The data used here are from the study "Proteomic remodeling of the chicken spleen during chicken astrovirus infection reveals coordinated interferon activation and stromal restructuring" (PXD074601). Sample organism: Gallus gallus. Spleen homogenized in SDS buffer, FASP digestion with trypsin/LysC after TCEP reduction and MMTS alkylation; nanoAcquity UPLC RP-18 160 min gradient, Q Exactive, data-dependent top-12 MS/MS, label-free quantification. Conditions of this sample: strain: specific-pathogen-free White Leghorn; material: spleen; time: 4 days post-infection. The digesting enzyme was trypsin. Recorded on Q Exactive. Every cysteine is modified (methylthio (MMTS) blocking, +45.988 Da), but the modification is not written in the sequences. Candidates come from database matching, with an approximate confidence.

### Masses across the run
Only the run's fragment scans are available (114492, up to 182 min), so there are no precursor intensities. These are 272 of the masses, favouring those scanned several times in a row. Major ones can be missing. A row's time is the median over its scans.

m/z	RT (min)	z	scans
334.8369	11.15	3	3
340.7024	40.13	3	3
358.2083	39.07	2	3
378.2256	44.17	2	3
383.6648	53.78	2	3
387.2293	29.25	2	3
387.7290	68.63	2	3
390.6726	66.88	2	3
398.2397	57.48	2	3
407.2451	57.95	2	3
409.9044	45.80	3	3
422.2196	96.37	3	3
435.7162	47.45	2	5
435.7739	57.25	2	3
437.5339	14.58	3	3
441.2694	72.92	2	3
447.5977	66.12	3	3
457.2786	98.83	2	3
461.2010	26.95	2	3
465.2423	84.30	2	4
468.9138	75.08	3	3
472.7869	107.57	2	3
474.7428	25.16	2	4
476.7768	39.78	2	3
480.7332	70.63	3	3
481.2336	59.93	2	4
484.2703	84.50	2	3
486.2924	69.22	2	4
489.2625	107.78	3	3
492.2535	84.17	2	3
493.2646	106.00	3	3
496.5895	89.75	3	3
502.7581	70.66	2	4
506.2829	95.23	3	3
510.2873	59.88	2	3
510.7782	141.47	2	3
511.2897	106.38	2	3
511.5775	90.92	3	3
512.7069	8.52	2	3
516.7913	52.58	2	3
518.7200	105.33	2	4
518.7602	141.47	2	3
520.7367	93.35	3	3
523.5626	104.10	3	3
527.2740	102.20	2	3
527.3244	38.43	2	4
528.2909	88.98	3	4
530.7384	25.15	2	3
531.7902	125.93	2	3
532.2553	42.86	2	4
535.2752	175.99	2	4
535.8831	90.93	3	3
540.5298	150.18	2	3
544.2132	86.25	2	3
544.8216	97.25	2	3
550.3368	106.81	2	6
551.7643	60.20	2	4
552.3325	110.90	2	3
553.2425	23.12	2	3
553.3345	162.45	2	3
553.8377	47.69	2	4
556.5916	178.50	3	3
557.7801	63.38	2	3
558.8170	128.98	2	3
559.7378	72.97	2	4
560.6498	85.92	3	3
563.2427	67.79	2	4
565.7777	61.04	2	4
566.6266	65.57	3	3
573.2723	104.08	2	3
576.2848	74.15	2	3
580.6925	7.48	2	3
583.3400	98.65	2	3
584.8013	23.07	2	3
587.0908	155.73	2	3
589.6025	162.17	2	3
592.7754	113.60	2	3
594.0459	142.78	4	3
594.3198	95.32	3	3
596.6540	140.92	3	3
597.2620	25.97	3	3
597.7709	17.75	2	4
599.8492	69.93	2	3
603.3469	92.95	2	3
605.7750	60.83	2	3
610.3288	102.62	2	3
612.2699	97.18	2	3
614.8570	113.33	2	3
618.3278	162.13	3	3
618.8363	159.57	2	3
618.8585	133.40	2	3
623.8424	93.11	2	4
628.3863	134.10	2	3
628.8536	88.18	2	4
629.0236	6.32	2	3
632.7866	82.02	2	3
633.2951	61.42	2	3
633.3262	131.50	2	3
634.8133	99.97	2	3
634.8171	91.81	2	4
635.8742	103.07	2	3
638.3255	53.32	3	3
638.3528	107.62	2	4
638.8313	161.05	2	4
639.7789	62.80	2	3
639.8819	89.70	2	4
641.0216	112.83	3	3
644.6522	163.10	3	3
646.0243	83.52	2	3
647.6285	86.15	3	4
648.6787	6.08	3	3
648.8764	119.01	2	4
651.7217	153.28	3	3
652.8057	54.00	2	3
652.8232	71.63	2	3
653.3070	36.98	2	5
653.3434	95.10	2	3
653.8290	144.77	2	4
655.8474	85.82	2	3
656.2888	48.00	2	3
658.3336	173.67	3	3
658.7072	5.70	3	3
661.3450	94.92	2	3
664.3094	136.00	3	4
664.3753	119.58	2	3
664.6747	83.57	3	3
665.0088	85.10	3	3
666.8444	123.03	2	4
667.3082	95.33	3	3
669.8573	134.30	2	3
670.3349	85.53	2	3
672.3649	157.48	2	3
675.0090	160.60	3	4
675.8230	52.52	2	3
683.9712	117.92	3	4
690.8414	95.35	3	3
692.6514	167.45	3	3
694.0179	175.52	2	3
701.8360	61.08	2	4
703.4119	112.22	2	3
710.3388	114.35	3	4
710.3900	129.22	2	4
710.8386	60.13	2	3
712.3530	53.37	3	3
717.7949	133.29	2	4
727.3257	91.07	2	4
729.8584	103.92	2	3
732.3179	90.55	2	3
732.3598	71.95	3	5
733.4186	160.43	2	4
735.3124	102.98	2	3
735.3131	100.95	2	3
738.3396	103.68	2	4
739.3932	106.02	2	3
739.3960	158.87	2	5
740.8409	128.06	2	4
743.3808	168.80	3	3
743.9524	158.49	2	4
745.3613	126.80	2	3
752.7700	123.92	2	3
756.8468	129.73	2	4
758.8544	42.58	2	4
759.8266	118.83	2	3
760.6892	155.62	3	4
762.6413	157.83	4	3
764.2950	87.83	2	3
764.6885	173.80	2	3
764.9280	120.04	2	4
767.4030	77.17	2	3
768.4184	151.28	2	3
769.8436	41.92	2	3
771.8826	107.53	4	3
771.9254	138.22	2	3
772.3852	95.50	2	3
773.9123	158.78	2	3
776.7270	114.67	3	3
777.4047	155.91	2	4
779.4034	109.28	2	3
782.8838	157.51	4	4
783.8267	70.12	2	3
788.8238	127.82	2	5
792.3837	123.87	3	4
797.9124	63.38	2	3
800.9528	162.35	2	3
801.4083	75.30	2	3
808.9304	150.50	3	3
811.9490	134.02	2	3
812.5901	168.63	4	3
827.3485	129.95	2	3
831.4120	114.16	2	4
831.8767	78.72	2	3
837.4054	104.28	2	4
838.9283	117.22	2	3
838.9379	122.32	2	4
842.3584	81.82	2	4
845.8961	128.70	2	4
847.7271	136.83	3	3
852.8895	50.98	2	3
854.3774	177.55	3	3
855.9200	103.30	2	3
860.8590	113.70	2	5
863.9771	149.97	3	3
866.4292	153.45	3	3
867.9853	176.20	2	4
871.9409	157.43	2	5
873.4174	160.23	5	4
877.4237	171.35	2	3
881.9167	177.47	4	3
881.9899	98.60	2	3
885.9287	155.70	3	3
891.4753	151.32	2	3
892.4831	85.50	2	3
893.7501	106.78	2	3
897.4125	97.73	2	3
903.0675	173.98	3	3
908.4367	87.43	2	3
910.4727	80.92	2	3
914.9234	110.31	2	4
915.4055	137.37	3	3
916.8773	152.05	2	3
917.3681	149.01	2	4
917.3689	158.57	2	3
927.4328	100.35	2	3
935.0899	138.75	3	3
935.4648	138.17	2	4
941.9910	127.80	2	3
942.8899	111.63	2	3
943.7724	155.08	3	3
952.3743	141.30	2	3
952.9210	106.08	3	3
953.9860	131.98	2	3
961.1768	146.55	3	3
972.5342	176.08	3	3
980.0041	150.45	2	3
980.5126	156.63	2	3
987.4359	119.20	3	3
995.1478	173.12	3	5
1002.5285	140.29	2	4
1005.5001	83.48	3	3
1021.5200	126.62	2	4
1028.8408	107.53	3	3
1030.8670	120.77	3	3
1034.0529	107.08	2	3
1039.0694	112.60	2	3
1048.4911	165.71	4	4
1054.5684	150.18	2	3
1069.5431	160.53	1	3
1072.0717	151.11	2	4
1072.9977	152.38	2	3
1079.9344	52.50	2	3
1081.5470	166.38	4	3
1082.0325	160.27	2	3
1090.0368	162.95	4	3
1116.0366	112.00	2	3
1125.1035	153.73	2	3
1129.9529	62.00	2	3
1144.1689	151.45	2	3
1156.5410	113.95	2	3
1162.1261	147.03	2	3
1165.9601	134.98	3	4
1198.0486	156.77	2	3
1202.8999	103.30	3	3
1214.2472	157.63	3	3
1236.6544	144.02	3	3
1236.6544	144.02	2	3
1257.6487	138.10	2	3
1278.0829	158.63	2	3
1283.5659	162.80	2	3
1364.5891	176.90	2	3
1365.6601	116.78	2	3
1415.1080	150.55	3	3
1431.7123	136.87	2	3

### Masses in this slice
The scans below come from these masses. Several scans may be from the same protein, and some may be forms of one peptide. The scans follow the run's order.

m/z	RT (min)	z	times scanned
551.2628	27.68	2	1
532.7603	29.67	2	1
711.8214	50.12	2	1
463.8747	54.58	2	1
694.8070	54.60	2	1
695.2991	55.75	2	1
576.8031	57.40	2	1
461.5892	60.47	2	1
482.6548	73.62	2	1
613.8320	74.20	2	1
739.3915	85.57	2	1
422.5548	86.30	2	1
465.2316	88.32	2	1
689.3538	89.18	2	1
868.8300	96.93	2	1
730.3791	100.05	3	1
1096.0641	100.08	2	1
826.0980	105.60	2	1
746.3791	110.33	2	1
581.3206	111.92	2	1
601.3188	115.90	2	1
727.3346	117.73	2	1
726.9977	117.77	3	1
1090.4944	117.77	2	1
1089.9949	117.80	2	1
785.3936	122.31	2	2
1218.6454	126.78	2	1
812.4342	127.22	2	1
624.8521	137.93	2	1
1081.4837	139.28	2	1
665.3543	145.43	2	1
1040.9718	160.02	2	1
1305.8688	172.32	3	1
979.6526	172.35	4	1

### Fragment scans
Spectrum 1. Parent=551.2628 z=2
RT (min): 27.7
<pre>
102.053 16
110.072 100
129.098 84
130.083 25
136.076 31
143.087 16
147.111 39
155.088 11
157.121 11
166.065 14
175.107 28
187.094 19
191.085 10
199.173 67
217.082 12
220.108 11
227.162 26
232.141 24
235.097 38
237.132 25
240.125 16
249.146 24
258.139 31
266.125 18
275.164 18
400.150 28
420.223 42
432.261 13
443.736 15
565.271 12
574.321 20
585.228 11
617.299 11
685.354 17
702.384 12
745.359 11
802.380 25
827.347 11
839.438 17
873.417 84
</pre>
Peaks accounted for: 147.111 y1 +K, 574.321 y5, 702.384 y6 +Q, 839.438 y7 +H, 420.223 y7 2+, 400.150 b3 +CLH, 585.228 b5 +QG, 827.347 b7 +LE, 685.354 y6-NH3, 235.097 a2, 110.072 imm. H
Candidate: CLHQGLEQK 99%
Source protein: Vitamin D-binding protein (GC, A0A8V0XCT6)

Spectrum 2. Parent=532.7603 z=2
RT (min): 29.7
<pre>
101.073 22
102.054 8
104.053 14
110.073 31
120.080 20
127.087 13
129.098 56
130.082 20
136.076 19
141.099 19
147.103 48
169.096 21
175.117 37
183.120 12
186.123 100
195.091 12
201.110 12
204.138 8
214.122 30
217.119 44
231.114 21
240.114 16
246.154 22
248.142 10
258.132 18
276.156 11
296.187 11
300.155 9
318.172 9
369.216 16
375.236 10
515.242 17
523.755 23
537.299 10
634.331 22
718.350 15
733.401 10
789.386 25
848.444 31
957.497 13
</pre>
Peaks accounted for: 175.117 y1 +R, 375.236 y3 +VT, 718.350 y6 +NND, 789.386 y7 +A, 101.073 a1, 248.142 a2, 523.755 parent-H2O 2+, 120.080 imm. F
Candidate: QFANNDVTR 98%
Source protein: Peroxisomal multifunctional enzyme type 2 (HSD17B4, O42484)

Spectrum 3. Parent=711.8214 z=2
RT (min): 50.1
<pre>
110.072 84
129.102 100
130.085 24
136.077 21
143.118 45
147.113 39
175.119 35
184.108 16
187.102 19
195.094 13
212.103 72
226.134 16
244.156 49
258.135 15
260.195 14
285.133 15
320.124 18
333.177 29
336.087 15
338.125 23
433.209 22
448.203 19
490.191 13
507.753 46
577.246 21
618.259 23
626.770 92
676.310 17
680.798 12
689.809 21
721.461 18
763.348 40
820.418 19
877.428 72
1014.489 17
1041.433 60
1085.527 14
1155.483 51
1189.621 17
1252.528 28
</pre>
Peaks accounted for: 147.113 y1 +K, 333.177 y3 +GE, 448.203 y4 +D, 577.246 y5 +E, 676.310 y6 +V, 763.348 y7 +S, 1041.433 y9 +YD, 1155.483 y10 +N, 1252.528 y11 +P, 626.770 y11 2+, 129.102 y1-H2O, 130.085 y1-NH3, 618.259 y11-NH3 2+, 143.118 a2, 490.191 int(PNYD), 136.077 imm. Y
Candidate: AVPNYDSVEDGEK 99%
Source protein: Peroxisomal multifunctional enzyme type 2 (HSD17B4, O42484)

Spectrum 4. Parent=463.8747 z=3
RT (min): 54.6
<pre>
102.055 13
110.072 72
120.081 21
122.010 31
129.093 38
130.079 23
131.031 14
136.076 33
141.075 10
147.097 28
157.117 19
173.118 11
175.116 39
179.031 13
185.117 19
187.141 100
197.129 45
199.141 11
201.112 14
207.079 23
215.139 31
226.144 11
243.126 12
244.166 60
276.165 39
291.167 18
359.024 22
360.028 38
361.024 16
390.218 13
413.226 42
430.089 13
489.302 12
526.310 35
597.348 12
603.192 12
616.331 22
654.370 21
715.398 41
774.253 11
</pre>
Peaks accounted for: 276.165 y2 +TR, 413.226 y3 +H, 526.310 y4 +L, 597.348 y5 +A, 654.370 y6 +G, 603.192 b5-H2O, 774.253 b7-H2O, 110.072 imm. H
Candidate: QLCDDNGALHTR isolated at M+1 99%
Source protein: Vitamin D-binding protein (GC, A0A8V0XCT6)

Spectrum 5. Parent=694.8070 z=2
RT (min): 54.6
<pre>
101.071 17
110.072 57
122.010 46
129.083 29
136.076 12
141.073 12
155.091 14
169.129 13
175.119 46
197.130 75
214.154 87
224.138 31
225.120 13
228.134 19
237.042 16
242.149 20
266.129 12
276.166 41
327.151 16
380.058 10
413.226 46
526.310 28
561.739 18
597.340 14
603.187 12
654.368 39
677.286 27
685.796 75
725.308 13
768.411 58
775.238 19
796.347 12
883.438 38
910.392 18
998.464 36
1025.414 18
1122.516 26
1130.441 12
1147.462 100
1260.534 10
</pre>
Peaks accounted for: 175.119 y1 +R, 276.166 y2 +T, 413.226 y3 +H, 526.310 y4 +L, 597.340 y5 +A, 654.368 y6 +G, 768.411 y7 +N, 883.438 y8 +D, 998.464 y9 +D, 1147.462 y10 +C, 1260.534 y11 +L, 242.149 b2 +QL, 1130.441 y10-NH3, 224.138 b2-H2O, 225.120 b2-NH3, 603.187 b5-H2O, 775.238 b7-NH3, 101.071 a1, 214.154 a2, 685.796 parent-H2O 2+, 380.058 int(CDD), 110.072 imm. H
Candidate: QLCDDNGALHTR 99%
Source protein: Vitamin D-binding protein (GC, A0A8V0XCT6)

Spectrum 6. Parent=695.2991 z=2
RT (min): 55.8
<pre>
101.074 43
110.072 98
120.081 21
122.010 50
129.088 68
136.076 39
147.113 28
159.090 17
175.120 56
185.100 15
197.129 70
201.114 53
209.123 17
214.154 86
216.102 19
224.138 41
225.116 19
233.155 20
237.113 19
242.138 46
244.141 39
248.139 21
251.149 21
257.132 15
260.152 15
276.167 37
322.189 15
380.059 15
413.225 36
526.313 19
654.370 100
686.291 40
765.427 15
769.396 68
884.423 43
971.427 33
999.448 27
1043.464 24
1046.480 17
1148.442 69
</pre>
Against scan 5, this peptide measures about 0.98 Da heavier. Shared peaks include scan 5's y1, y2, y3, y4 and y6. Shifted by that mass: scan 5's y7 to 769.396, y8 to 884.423, y9 to 999.448, y10 to 1148.442.
Peaks accounted for: 175.120 y1 +R, 276.167 y2 +T, 413.225 y3 +H, 526.313 y4 +L, 654.370 y6 +GA, 769.396 y7 +N(deam), 884.423 y8 +D, 999.448 y9 +D, 1148.442 y10 +C, 224.138 b2-H2O, 214.154 a2, 686.291 parent-H2O 2+, 251.149 int(LH), 322.189 int(ALH), 380.059 int(CDD), 110.072 imm. H
Candidate: QLCDDN(deam)GALHTR 99%
Source protein: Vitamin D-binding protein (GC, A0A8V0XCT6)

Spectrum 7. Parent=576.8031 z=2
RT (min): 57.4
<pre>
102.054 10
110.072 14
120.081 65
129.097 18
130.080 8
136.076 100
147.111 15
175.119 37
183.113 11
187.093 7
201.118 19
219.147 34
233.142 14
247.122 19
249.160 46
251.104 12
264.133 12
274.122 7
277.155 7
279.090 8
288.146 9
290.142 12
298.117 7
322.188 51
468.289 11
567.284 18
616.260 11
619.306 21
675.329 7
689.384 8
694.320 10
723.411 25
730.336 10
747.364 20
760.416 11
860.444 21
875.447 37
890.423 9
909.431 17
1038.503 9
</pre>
Peaks accounted for: 147.111 y1 +K, 689.384 y6, 760.416 y7 +A, 875.447 y8 +D, 1038.503 y9 +Y, 277.155 b2 +LY, 249.160 a2, 102.054 imm. E, 136.076 imm. Y
Candidate: LYDASENVIK isolated at M+1 85%
Source protein: Vitamin D-binding protein (GC, A0A8V0XCT6)

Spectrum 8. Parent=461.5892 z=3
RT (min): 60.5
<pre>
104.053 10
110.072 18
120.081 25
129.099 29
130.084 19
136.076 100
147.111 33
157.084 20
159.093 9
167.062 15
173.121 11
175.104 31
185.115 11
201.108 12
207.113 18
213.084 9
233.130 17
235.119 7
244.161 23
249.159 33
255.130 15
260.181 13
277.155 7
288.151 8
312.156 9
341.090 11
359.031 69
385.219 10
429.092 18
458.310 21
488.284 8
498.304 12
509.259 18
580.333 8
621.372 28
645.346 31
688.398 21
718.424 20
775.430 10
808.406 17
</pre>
Peaks accounted for: 147.111 y1 +K, 775.430 y7, 509.259 b4, 255.130 b4 2+, 130.084 y1-NH3, 110.072 imm. H, 120.081 imm. F
Candidate: RHTNVPDVFLGK 90%
Source protein: Vitamin D-binding protein (GC, A0A8V0XCT6)

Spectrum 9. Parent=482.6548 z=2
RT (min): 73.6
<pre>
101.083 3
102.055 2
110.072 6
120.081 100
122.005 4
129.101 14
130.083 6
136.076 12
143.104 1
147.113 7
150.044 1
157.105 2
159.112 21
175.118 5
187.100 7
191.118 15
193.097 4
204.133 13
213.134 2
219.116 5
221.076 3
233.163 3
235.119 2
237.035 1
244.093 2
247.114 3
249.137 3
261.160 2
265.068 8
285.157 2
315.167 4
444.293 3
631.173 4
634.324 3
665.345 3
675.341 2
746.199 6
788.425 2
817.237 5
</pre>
Peaks accounted for: 147.113 y1 +K, 204.133 y2 +G, 631.173 y5 +CCE, 746.199 y6 +D, 817.237 y7 +A, 219.116 b2 +FA, 315.167 y3-H2O, 191.118 a2, 102.055 imm. E, 120.081 imm. F
Candidate: FADCCEGK 99%
Source protein: Vitamin D-binding protein (GC, A0A8V0XCT6)

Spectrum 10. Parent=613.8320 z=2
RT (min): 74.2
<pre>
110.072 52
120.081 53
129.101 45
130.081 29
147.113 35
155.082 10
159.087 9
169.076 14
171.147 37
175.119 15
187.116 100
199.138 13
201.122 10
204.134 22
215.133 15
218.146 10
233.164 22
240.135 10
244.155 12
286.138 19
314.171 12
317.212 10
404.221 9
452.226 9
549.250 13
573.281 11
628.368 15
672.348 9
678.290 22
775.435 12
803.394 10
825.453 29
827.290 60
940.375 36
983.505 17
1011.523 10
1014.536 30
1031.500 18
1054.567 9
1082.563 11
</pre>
Peaks accounted for: 147.113 y1 +K, 204.134 y2 +G, 775.435 y7, 452.226 b4, 129.101 y1-H2O, 110.072 imm. H, 120.081 imm. F
Candidate: HTNVPDVFLGK 90%
Source protein: Vitamin D-binding protein (GC, A0A8V0XCT6)

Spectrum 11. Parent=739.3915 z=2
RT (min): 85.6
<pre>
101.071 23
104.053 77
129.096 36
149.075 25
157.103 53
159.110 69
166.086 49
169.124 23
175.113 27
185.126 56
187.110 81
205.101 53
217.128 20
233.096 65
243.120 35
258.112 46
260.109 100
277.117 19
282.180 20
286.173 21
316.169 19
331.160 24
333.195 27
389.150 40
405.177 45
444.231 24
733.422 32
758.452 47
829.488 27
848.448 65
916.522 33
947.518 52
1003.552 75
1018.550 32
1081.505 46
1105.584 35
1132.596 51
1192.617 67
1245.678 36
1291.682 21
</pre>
Peaks accounted for: 733.422 y7, 848.448 y8 +D, 947.518 y9 +V, 1018.550 y10 +A, 1105.584 y11 +S, 1192.617 y12 +S, 1291.682 y13 +V, 187.110 b2 +SV, 286.173 b3 +V, 159.110 a2
Candidate: SVVSSAVDTTSLVGR 90%
Source protein: Peroxisomal multifunctional enzyme type 2 (HSD17B4, O42484)
Likely co-fragmented peptide: TMLESSAGLIQTAR, charge 2, m/z 739.39; its peaks: 233.096 b2, 758.452 y7, 829.488 y8, 916.522 y9, 1003.552 y10, 1132.596 y11, 1245.678 y12

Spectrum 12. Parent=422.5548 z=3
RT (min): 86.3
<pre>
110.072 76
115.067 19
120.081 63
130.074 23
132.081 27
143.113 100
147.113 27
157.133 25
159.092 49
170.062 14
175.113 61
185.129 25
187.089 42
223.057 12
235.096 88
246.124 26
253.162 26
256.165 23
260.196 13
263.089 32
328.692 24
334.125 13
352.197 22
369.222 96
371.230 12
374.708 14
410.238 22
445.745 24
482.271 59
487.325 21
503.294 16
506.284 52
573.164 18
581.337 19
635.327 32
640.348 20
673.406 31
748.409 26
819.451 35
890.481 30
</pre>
Peaks accounted for: 369.222 y3 +PPR, 506.284 y4 +H, 635.327 y5 +E, 748.409 y6 +L, 374.708 y6 2+, 819.451 y7 +A, 890.481 y8 +A, 445.745 y8 2+, 263.089 b2 +LC, 352.197 y3-NH3, 235.096 a2, 256.165 int(LAA), 334.125 int(CLA), 110.072 imm. H
Candidate: LCLAALEHPPR 99%
Source protein: Vitamin D-binding protein (GC, A0A8V0XCT6)

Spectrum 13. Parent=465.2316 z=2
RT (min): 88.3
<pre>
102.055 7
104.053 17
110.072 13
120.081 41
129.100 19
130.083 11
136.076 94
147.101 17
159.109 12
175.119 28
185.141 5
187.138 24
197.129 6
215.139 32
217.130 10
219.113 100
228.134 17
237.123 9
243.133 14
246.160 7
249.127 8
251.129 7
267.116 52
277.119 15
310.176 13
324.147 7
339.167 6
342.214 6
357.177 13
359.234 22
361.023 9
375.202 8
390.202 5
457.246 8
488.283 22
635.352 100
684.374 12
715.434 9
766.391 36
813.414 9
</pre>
Peaks accounted for: 175.119 y1 +R, 488.283 y4 +ELA, 635.352 y5 +F, 766.391 y6 +M, 342.214 y3-NH3, 267.116 a2, 215.139 int(EL-CO), 243.133 int(EL), 277.119 int(FE), 390.202 int(FEL), 102.055 imm. E, 104.053 imm. M, 120.081 imm. F, 136.076 imm. Y
Candidate: YMFELAR 99%
Source protein: Vitamin D-binding protein (GC, A0A8V0XCT6)

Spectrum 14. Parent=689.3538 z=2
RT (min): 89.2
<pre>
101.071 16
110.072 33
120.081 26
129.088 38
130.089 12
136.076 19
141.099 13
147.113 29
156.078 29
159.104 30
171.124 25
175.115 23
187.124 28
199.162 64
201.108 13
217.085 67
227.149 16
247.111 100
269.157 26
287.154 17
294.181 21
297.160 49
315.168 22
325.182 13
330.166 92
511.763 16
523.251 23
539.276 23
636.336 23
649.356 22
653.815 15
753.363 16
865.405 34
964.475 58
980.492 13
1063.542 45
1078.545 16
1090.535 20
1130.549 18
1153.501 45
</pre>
Peaks accounted for: 147.113 y1 +K, 294.181 y2 +F, 523.251 y5 +GGD, 636.336 y6 +L, 865.405 y8 +ND, 964.475 y9 +V, 1063.542 y10 +V, 315.168 b4, 130.089 y1-NH3, 297.160 b4-H2O, 101.071 a2, 120.081 imm. F
Candidate: GASVVVNDLGGDFK 99%
Source protein: Peroxisomal multifunctional enzyme type 2 (HSD17B4, O42484)

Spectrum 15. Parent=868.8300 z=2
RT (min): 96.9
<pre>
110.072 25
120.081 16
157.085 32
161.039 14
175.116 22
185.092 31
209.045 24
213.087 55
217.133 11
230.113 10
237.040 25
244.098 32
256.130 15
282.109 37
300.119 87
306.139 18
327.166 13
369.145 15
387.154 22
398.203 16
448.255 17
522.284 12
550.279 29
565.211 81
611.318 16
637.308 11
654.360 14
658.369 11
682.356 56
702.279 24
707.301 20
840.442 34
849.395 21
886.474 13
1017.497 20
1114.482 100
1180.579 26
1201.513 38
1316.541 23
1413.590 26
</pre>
Peaks accounted for: 565.211 y6, 387.154 y8 2+ +AH, 1114.482 y11 +PFP, 1201.513 y12 +S, 1316.541 y13 +D, 1413.590 y14 +P, 707.301 y14 2+, 209.045 a2, 230.113 int(GTA), 256.130 int(PGT), 282.109 int(SPD-H2O), 300.119 int(SPD), 327.166 int(PGTA), 398.203 int(PGTAA), 550.279 int(PFPAH), 110.072 imm. H, 120.081 imm. F
Candidate: SCSPDSPFPAHPGTAAC 99%
Source protein: Vitamin D-binding protein (GC, A0A8V0XCT6)

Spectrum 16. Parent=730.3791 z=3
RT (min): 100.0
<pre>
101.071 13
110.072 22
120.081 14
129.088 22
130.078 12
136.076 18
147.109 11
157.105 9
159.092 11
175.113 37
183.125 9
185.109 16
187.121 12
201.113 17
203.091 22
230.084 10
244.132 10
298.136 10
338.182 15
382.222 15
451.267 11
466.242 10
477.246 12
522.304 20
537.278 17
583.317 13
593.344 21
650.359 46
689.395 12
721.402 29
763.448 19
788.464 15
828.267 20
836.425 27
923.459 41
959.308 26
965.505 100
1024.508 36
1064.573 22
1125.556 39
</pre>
Peaks accounted for: 338.182 y2 +YR, 451.267 y3 +L, 522.304 y4 +A, 593.344 y5 +A, 721.402 y6 +Q, 836.425 y7 +D, 923.459 y8 +S, 1024.508 y9 +T, 1125.556 y10 +T, 466.242 b4, 537.278 b5 +A, 650.359 b6 +I, 763.448 b7 +L, 965.505 b9 +SD, 1064.573 b10 +V, 583.317 b11 2+ +T, 101.071 imm. Q, 136.076 imm. Y
Candidate: RPPDAILSDVTTSDQAALYR 99%
Source protein: Peroxisomal multifunctional enzyme type 2 (HSD17B4, O42484)

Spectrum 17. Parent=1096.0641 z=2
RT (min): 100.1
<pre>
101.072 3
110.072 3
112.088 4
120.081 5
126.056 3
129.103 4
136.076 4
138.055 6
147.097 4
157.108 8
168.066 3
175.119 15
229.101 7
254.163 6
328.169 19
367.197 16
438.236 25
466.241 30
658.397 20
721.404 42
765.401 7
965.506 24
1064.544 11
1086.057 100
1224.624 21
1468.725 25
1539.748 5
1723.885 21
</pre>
Peaks accounted for: 175.119 y1 +R, 721.404 y6, 1224.624 y11, 1723.885 y16, 254.163 b2 +RP, 466.241 b4 +PD, 965.506 b9, 1468.725 b14, 157.108 y1-H2O, 1086.057 parent-H2O 2+, 101.072 imm. Q, 112.088 imm. R-NH3, 136.076 imm. Y
Candidate: RPPDAILSDVTTSDQAALYR isolated at M+2 90%
Source protein: Peroxisomal multifunctional enzyme type 2 (HSD17B4, O42484)

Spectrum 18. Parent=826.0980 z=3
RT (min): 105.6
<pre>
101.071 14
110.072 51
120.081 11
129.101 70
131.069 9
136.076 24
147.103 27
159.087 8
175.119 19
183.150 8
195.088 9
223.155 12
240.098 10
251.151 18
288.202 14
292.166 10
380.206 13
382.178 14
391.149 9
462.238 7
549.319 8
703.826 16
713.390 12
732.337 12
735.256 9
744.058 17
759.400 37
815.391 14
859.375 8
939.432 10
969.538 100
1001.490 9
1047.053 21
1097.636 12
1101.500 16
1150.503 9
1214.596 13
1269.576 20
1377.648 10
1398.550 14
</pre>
Peaks accounted for: 175.119 y1 +R, 288.202 y2 +L, 759.400 y7, 380.206 y7 2+, 969.538 y9 +PL, 1097.636 y10 +K, 549.319 y10 2+, 1047.053 y18 2+, 744.058 y19 3+ +H, 859.375 b7, 1101.500 b9 +LE, 1214.596 b10 +L, 1377.648 b11 +Y, 195.088 int(HG), 223.155 int(LH-CO), 251.151 int(LH), 292.166 int(YK), 101.071 imm. Q, 110.072 imm. H, 136.076 imm. Y
Candidate: MLHGEQYLELYKPLPTSGELR isolated at M+2 90%
Source protein: Peroxisomal multifunctional enzyme type 2 (HSD17B4, O42484)

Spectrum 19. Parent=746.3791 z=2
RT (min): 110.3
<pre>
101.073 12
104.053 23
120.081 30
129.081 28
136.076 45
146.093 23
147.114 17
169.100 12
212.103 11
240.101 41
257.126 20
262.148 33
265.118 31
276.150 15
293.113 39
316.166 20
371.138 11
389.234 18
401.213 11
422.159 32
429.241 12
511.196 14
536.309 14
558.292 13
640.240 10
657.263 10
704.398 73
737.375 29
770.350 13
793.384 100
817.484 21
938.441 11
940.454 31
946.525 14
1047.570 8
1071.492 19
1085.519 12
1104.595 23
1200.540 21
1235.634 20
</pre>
Peaks accounted for: 147.114 y1 +K, 536.309 y4 +FLE, 704.398 y6 +PA, 817.484 y7 +L, 946.525 y8 +E, 1047.570 y9 +T, 1104.595 y10 +G, 1235.634 y11 +M, 257.126 b2 +QQ, 240.101 b2-NH3, 371.138 b3-NH3, 657.263 b6-H2O, 770.350 b7-H2O, 938.441 b9-H2O, 1085.519 b10-H2O, 737.375 parent-H2O 2+, 316.166 int(PAF), 558.292 int(PAFLE), 104.053 imm. M, 120.081 imm. F
Candidate: QQMGTELPAFLEK 99%
Source protein: Vitamin D-binding protein (GC, A0A8V0XCT6)

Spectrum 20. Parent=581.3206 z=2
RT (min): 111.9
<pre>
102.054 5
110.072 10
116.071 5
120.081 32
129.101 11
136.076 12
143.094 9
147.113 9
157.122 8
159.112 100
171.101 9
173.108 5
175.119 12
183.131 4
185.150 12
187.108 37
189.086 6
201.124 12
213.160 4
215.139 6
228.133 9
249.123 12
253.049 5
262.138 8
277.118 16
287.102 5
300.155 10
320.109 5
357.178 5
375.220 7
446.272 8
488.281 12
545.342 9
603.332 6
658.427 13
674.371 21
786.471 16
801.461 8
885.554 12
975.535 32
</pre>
Peaks accounted for: 147.113 y1 +K, 262.138 y2 +D, 375.220 y3 +L, 603.332 y5 +DL, 674.371 y6 +A, 975.535 y9 +STI, 187.108 b2 +SV, 129.101 y1-H2O, 357.178 b4-H2O, 159.112 a2, 189.086 int(ST), 215.139 int(TI), 300.155 int(IAD)
Candidate: SVSTIADLLDK 99%
Source protein: Peroxisomal multifunctional enzyme type 2 (HSD17B4, O42484)

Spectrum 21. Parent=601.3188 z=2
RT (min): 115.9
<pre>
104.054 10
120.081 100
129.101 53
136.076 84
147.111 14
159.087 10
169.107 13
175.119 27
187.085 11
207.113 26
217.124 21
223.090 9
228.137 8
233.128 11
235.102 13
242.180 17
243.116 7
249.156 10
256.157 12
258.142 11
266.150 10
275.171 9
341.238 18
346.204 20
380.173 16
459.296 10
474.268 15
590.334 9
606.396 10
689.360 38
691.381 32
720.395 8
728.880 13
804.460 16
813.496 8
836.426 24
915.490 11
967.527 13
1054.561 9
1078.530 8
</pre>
Peaks accounted for: 147.111 y1 +K, 275.171 y2 +Q, 346.204 y3 +A, 459.296 y4 +L, 590.334 y5 +M, 691.381 y6 +T, 804.460 y7 +L, 967.527 y8 +Y, 1054.561 y9 +S, 129.101 y1-H2O, 258.142 y2-NH3, 207.113 a2, 104.054 imm. M, 120.081 imm. F, 136.076 imm. Y
Candidate: FSYLTMLAQK 99%
Source protein: Vitamin D-binding protein (GC, A0A8V0XCT6)

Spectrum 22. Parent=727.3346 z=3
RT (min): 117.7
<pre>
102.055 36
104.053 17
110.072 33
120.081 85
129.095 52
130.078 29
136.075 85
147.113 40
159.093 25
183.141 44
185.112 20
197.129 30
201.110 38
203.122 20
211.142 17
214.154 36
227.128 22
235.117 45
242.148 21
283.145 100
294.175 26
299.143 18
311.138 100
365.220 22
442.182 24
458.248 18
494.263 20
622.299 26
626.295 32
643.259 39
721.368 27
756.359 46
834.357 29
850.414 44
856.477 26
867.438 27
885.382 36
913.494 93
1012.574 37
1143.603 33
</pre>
Peaks accounted for: 147.113 y1 +K, 365.220 y3 +AF, 494.263 y4 +E, 643.259 y5 +C, 885.382 y7 +EL, 242.148 b2 +QL, 867.438 b7, 458.248 b4-H2O, 622.299 b5-NH3, 721.368 b6-NH3, 850.414 b7-NH3, 834.357 b14-H2O 2+, 214.154 a2, 626.295 int(PHYVE), 102.055 imm. E, 110.072 imm. H, 120.081 imm. F, 136.075 imm. Y
Candidate: QLPHYVEPSNEELCEAFK isolated at M+1 90%
Source protein: Vitamin D-binding protein (GC, A0A8V0XCT6)

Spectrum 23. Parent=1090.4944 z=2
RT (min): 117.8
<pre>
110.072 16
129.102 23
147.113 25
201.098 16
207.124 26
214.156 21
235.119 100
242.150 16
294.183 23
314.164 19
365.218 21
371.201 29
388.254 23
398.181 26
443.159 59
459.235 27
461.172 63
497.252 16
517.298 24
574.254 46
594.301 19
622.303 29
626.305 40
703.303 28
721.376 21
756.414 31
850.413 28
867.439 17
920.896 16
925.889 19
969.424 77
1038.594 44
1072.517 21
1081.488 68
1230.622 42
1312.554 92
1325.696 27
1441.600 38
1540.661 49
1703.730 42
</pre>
Peaks accounted for: 147.113 y1 +K, 294.183 y2 +F, 365.218 y3 +A, 1312.554 y11, 1441.600 y12 +E, 1540.661 y13 +V, 1703.730 y14 +Y, 920.896 y15 2+ +H, 969.424 y16 2+ +P, 242.150 b2 +QL, 867.439 b7, 129.102 y1-H2O, 459.235 b4-NH3, 622.303 b5-NH3, 850.413 b7-NH3, 214.156 a2, 1081.488 parent-NH3 2+, 207.124 int(PH-CO), 235.119 int(PH), 398.181 int(PHY), 497.252 int(PHYV), 110.072 imm. H
Candidate: QLPHYVEPSNEELCEAFK isolated at M+1 99%
Source protein: Vitamin D-binding protein (GC, A0A8V0XCT6)

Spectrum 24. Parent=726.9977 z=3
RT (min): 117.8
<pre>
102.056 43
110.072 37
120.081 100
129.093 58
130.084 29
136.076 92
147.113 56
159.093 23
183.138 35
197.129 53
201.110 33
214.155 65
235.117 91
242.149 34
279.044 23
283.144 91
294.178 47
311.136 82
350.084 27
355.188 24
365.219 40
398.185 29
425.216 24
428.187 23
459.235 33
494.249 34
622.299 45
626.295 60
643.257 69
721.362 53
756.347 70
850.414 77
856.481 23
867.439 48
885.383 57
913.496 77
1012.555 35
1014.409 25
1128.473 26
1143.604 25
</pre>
Peaks accounted for: 147.113 y1 +K, 294.178 y2 +F, 365.219 y3 +A, 643.257 y5 +CE, 756.347 y6 +L, 885.383 y7 +E, 1128.473 y9 +NE, 242.149 b2 +QL, 867.439 b7, 130.084 y1-NH3, 459.235 b4-NH3, 622.299 b5-NH3, 721.362 b6-NH3, 850.414 b7-NH3, 425.216 b7-H2O 2+, 214.155 a2, 235.117 int(PH), 350.084 int(CEA), 398.185 int(PHY), 626.295 int(PHYVE), 102.056 imm. E, 110.072 imm. H, 120.081 imm. F, 136.076 imm. Y
Candidate: QLPHYVEPSNEELCEAFK 99%
Source protein: Vitamin D-binding protein (GC, A0A8V0XCT6)

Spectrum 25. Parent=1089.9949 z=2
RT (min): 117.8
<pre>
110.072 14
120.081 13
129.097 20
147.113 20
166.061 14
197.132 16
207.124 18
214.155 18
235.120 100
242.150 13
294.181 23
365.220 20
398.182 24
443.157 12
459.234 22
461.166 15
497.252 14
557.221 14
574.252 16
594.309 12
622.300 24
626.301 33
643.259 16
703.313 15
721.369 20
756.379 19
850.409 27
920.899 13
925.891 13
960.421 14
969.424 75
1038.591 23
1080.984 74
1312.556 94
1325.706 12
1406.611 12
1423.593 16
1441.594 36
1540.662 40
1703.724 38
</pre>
The same neutral mass as scan 24, in a different charge state and at about the same time. The peaks in common include scan 24's b2, y1, y2, y3 and y5.
Peaks accounted for: 147.113 y1 +K, 294.181 y2 +F, 365.220 y3 +A, 643.259 y5 +CE, 1312.556 y11, 1441.594 y12 +E, 1540.662 y13 +V, 1703.724 y14 +Y, 920.899 y15 2+ +H, 969.424 y16 2+ +P, 242.150 b2 +QL, 1423.593 y12-H2O, 960.421 y16-H2O 2+, 459.234 b4-NH3, 622.300 b5-NH3, 721.369 b6-NH3, 850.409 b7-NH3, 1406.611 b12-NH3, 214.155 a2, 1080.984 parent-H2O 2+, 207.124 int(PH-CO), 235.120 int(PH), 398.182 int(PHY), 497.252 int(PHYV), 557.221 int(PSNEE), 110.072 imm. H, 120.081 imm. F
Candidate: QLPHYVEPSNEELCEAFK 99%
Source protein: Vitamin D-binding protein (GC, A0A8V0XCT6)

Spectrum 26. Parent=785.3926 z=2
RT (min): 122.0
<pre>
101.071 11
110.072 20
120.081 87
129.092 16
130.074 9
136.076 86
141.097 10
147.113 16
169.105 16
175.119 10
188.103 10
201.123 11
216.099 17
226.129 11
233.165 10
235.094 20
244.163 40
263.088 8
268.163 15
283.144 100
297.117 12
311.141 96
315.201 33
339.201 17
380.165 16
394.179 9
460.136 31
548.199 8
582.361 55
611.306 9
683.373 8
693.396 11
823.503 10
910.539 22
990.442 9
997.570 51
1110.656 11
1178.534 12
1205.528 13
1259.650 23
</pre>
Peaks accounted for: 147.113 y1 +K, 244.163 y2 +P, 315.201 y3 +A, 582.361 y6 +PAV, 823.503 y8 +LQ, 910.539 y9 +S, 997.570 y10 +S, 1110.656 y11 +I, 1259.650 y12 +C, 311.141 b2 +YF, 460.136 b3 +C, 693.396 y7-NH3, 283.144 a2, 201.123 int(IS), 235.094 int(CI-CO), 263.088 int(CI), 339.201 int(LQP), 101.071 imm. Q, 120.081 imm. F, 136.076 imm. Y
Candidate: YFCISSLQPAVAPK 99%
Source protein: Vitamin D-binding protein (GC, A0A8V0XCT6)

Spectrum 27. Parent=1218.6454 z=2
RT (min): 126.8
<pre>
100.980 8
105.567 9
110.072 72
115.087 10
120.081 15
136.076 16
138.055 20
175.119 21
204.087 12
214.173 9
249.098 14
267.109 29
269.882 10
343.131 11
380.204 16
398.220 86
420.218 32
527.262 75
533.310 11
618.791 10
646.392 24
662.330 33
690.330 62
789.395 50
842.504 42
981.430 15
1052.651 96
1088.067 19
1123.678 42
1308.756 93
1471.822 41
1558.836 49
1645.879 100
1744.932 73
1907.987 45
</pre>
Peaks accounted for: 175.119 y1 +R, 420.218 y4 +GST, 533.310 y5 +L, 646.392 y6 +L, 842.504 y8 +PV, 1052.651 y10 +PL, 1123.678 y11 +A, 1308.756 y13 +GQ, 1471.822 y14 +Y, 1558.836 y15 +S, 1645.879 y16 +S, 1744.932 y17 +V, 1907.987 y18 +Y, 398.220 b3 +FLH, 527.262 b4 +E, 690.330 b5 +Y, 789.395 b6 +V, 380.204 b3-H2O, 662.330 a5, 249.098 int(HE-H2O), 267.109 int(HE), 110.072 imm. H, 120.081 imm. F, 136.076 imm. Y
Candidate: FLHEYVSSYGQAPLPVLLGSTR isolated at M+2 99%
Source protein: Vitamin D-binding protein (GC, A0A8V0XCT6)

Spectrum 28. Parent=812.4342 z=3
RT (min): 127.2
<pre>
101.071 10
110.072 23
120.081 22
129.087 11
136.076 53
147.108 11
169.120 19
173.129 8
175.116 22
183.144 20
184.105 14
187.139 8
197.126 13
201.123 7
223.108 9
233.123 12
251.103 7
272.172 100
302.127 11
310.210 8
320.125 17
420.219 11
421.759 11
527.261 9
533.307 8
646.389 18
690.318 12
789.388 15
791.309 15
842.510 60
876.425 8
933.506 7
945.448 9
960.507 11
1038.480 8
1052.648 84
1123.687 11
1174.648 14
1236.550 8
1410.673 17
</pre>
Peaks accounted for: 175.116 y1 +R, 420.219 y4 +GST, 533.307 y5 +L, 646.389 y6 +L, 842.510 y8 +PV, 421.759 y8 2+, 1052.648 y10 +PL, 1123.687 y11 +A, 527.261 b4, 690.318 b5 +Y, 789.388 b6 +V, 876.425 b7 +S, 945.448 b8-H2O, 223.108 int(SY-CO), 251.103 int(SY), 310.210 int(LPV), 101.071 imm. Q, 110.072 imm. H, 120.081 imm. F, 136.076 imm. Y
Candidate: FLHEYVSSYGQAPLPVLLGSTR isolated at M+1 99%
Source protein: Vitamin D-binding protein (GC, A0A8V0XCT6)

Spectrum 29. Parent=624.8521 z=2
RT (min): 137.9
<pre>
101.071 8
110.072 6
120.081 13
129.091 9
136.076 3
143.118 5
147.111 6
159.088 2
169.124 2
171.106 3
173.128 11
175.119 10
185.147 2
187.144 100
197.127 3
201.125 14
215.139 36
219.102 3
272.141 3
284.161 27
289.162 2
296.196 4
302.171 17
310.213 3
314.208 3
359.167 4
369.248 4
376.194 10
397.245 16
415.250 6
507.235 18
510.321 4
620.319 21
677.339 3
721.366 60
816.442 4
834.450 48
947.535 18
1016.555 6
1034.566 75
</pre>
Peaks accounted for: 175.119 y1 +R, 289.162 y2 +N, 376.194 y3 +S, 507.235 y4 +M, 620.319 y5 +L, 721.366 y6 +T, 834.450 y7 +L, 947.535 y8 +L, 1034.566 y9 +S, 215.139 b2 +TL, 302.171 b3 +S, 359.167 y3-NH3, 816.442 y7-H2O, 1016.555 y9-H2O, 197.127 b2-H2O, 284.161 b3-H2O, 397.245 b4-H2O, 187.144 a2, 173.128 int(LS-CO), 201.125 int(LS), 296.196 int(LSL-H2O), 314.208 int(LSL)
Candidate: TLSLLTLMSNR 99%
Source protein: Vitamin D-binding protein (GC, A0A8V0XCT6)

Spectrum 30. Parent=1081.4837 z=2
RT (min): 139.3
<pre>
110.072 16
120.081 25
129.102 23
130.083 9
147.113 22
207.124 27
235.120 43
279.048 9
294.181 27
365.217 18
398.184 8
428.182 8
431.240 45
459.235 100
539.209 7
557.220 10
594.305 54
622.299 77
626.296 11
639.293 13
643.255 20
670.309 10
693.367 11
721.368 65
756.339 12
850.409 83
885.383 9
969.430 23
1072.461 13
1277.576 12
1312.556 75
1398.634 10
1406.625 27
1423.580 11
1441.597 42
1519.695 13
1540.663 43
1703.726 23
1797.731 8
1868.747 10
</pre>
Compared with scan 24, this peptide measures about 17.02 Da lighter. Recurring here: scan 24's y1, y2, y3, y5, y6 and y7. Shifted by that mass: scan 24's b7 to 850.409.
Peaks accounted for: 147.113 y1 +K, 294.181 y2 +F, 365.217 y3 +A, 643.255 y5 +CE, 756.339 y6 +L, 885.383 y7 +E, 1312.556 y11, 1441.597 y12 +E, 1540.663 y13 +V, 1703.726 y14 +Y, 969.430 y16 2+ +PH, 459.235 b4, 622.299 b5 +Y, 721.368 b6 +V, 850.409 b7 +E, 1277.576 b11, 639.293 b11 2+, 1406.625 b12 +E, 1519.695 b13 +L, 1797.731 b15 +CE, 129.102 y1-H2O, 1423.580 y12-H2O, 431.240 a4, 594.305 a5, 693.367 a6, 1072.461 parent-H2O 2+, 207.124 int(PH-CO), 235.120 int(PH), 279.048 int(CE), 398.184 int(PHY), 557.220 int(PSNEE), 626.296 int(PHYVE), 110.072 imm. H, 120.081 imm. F
Candidate: (pyro)-QLPHYVEPSNEELCEAFK 99%
Source protein: Vitamin D-binding protein (GC, A0A8V0XCT6)

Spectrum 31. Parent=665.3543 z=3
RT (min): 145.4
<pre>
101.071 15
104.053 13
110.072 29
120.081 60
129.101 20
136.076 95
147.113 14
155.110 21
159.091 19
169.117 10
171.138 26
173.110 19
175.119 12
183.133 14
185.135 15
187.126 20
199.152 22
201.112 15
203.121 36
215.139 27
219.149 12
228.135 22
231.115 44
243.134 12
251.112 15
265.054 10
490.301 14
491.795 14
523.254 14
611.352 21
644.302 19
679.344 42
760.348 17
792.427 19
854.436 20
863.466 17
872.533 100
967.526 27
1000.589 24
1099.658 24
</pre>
Peaks accounted for: 147.113 y1 +K, 523.254 y5, 679.344 y7 +GV, 792.427 y8 +L, 863.466 y9 +A, 644.302 b5, 854.436 b7 +PI, 967.526 b8 +L, 129.101 y1-H2O, 104.053 imm. M, 110.072 imm. H, 136.076 imm. Y
Candidate: YTHLEPILYALGVGMSTK isolated at M+1 90%
Source protein: Peroxisomal multifunctional enzyme type 2 (HSD17B4, O42484)

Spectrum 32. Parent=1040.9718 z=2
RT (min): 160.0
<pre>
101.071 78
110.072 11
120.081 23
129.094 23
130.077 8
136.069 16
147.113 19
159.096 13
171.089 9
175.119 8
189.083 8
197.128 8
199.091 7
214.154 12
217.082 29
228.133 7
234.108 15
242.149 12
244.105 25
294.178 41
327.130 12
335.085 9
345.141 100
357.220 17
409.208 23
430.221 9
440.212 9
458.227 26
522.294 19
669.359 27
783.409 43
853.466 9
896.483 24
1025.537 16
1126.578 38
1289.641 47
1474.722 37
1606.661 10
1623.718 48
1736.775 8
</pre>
Peaks accounted for: 147.113 y1 +K, 294.178 y2 +F, 409.208 y3 +D, 522.294 y4 +L, 669.359 y5 +F, 783.409 y6 +N, 896.483 y7 +L, 1025.537 y8 +E, 1126.578 y9 +T, 1289.641 y10 +Y, 1474.722 y12 +GQ, 1623.718 y13 +C, 217.082 b2 +TD, 345.141 b3 +Q, 458.227 b4 +L, 327.130 b3-H2O, 440.212 b4-H2O, 214.154 int(QL-CO), 228.133 int(LN), 242.149 int(QL), 335.085 int(CGQ), 101.071 imm. Q, 120.081 imm. F
Candidate: TDQLCGQYTELNFLDFK 99%
Source protein: Vitamin D-binding protein (GC, A0A8V0XCT6)

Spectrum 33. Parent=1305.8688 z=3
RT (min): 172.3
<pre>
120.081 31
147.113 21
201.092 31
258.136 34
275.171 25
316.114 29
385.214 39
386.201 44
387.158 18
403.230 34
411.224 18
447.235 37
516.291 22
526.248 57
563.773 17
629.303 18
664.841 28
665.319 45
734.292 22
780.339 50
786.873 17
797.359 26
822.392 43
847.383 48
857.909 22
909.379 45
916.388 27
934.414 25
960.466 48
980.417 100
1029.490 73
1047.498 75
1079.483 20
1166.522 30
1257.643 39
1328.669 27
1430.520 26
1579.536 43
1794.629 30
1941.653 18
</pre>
Peaks accounted for: 147.113 y1 +K, 275.171 y2 +Q, 403.230 y3 +Q, 780.339 y6 +DCI, 909.379 y7 +E, 980.417 y8 +A, 1079.483 y9 +V, 1166.522 y10 +S, 1579.536 y13 +CCD, 1794.629 y15 +SQ, 847.383 b8, 960.466 b9 +L, 1047.498 b10 +S, 1257.643 b12 +PL, 1328.669 b13 +A, 386.201 y3-NH3, 1029.490 b10-H2O, 316.114 int(AED), 411.224 int(PLAE), 526.248 int(PLAED), 120.081 imm. F
Candidate: IPSASFEDLSPLAEDAAEMFSQCCDSVAEDCIQQK 98%
Source protein: Vitamin D-binding protein (GC, A0A8V0XCT6)

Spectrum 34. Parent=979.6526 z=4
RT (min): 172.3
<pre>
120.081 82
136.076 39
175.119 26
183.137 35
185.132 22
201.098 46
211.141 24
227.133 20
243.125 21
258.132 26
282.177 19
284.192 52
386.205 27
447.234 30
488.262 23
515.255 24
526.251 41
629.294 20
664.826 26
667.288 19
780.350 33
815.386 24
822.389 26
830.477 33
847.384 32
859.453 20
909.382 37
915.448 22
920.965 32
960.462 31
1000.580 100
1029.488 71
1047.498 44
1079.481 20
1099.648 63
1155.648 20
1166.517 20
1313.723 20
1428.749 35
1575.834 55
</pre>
Same neutral mass as scan 33, in a different charge state and at about the same time. Recurring here: scan 33's b8, b9, b10, y6, y7, y9 and y10.
Peaks accounted for: 780.350 y6, 909.382 y7 +E, 1079.481 y9 +VA, 1166.517 y10 +S, 211.141 b2 +IP, 847.384 b8, 960.462 b9 +L, 1047.498 b10 +S, 386.205 y3-NH3, 1029.488 b10-H2O, 526.251 int(PLAED), 120.081 imm. F
Candidate: IPSASFEDLSPLAEDAAEMFSQCCDSVAEDCIQQK 60%
Source protein: Vitamin D-binding protein (GC, A0A8V0XCT6), if the peptide is right

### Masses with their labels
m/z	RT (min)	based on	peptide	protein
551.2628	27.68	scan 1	CLHQGLEQK	Vitamin D-binding protein (A0A8V0XCT6)
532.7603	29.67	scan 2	QFANNDVTR	HSD17B4
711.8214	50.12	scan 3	AVPNYDSVEDGEK	HSD17B4
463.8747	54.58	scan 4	QLCDDNGALHTR isolated at M+1	Vitamin D-binding protein (A0A8V0XCT6)
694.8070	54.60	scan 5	QLCDDNGALHTR	Vitamin D-binding protein (A0A8V0XCT6)
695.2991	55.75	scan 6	QLCDDN(deam)GALHTR	Vitamin D-binding protein (A0A8V0XCT6)
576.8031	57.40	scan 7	LYDASENVIK isolated at M+1	Vitamin D-binding protein (A0A8V0XCT6)
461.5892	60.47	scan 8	RHTNVPDVFLGK	Vitamin D-binding protein (A0A8V0XCT6)
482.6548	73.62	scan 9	FADCCEGK	Vitamin D-binding protein (A0A8V0XCT6)
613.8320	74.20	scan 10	HTNVPDVFLGK	Vitamin D-binding protein (A0A8V0XCT6)
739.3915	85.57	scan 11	SVVSSAVDTTSLVGR	HSD17B4
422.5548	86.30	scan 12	LCLAALEHPPR	Vitamin D-binding protein (A0A8V0XCT6)
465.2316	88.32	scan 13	YMFELAR	Vitamin D-binding protein (A0A8V0XCT6)
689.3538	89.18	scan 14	GASVVVNDLGGDFK	HSD17B4
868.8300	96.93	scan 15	SCSPDSPFPAHPGTAAC	Vitamin D-binding protein (A0A8V0XCT6)
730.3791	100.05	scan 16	RPPDAILSDVTTSDQAALYR	HSD17B4
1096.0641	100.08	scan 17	RPPDAILSDVTTSDQAALYR isolated at M+2	HSD17B4
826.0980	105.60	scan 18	MLHGEQYLELYKPLPTSGELR isolated at M+2	HSD17B4
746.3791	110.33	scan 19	QQMGTELPAFLEK	Vitamin D-binding protein (A0A8V0XCT6)
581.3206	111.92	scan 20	SVSTIADLLDK	HSD17B4
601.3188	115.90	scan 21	FSYLTMLAQK	Vitamin D-binding protein (A0A8V0XCT6)
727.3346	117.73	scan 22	QLPHYVEPSNEELCEAFK isolated at M+1	Vitamin D-binding protein (A0A8V0XCT6)
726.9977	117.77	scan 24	QLPHYVEPSNEELCEAFK	Vitamin D-binding protein (A0A8V0XCT6)
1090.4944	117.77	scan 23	QLPHYVEPSNEELCEAFK isolated at M+1	Vitamin D-binding protein (A0A8V0XCT6)
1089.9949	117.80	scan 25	QLPHYVEPSNEELCEAFK	Vitamin D-binding protein (A0A8V0XCT6)
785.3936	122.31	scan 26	YFCISSLQPAVAPK	Vitamin D-binding protein (A0A8V0XCT6)
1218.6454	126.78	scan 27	FLHEYVSSYGQAPLPVLLGSTR isolated at M+2	Vitamin D-binding protein (A0A8V0XCT6)
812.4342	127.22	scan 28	FLHEYVSSYGQAPLPVLLGSTR isolated at M+1	Vitamin D-binding protein (A0A8V0XCT6)
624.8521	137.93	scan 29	TLSLLTLMSNR	Vitamin D-binding protein (A0A8V0XCT6)
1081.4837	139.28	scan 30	(pyro)-QLPHYVEPSNEELCEAFK	Vitamin D-binding protein (A0A8V0XCT6)
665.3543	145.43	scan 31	YTHLEPILYALGVGMSTK isolated at M+1	HSD17B4
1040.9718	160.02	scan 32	TDQLCGQYTELNFLDFK	Vitamin D-binding protein (A0A8V0XCT6)
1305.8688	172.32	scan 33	IPSASFEDLSPLAEDAAEMFSQCCDSVAEDCIQQK	Vitamin D-binding protein (A0A8V0XCT6)
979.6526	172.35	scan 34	IPSASFEDLSPLAEDAAEMFSQCCDSVAEDCIQQK (uncertain)	Vitamin D-binding protein (A0A8V0XCT6), if the peptide is right

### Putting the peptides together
- Scans 1, 4, 5, 6, 7, 8, 9, 10, 12, 13, 15, 19, 21, 22, 23, 24, 25, 26, 27, 28, 29, 30, 32 and 33: 17 peptides of Vitamin D-binding protein (GC, A0A8V0XCT6). These scans cover residues 126-180, 190-211, 239-249, 264-308, 327-334, 340-353, 364-375, 377-405 and 422-451 of its 514 residues. Scan 34 may belong here too.
- Scans 2, 3, 11, 14, 16, 17, 18, 20 and 31: 8 peptides of Peroxisomal multifunctional enzyme type 2 (HSD17B4, O42484). These scans cover residues 33-46, 69-81, 317-331, 340-357, 404-435, 487-506 and 547-555 of its 735 residues.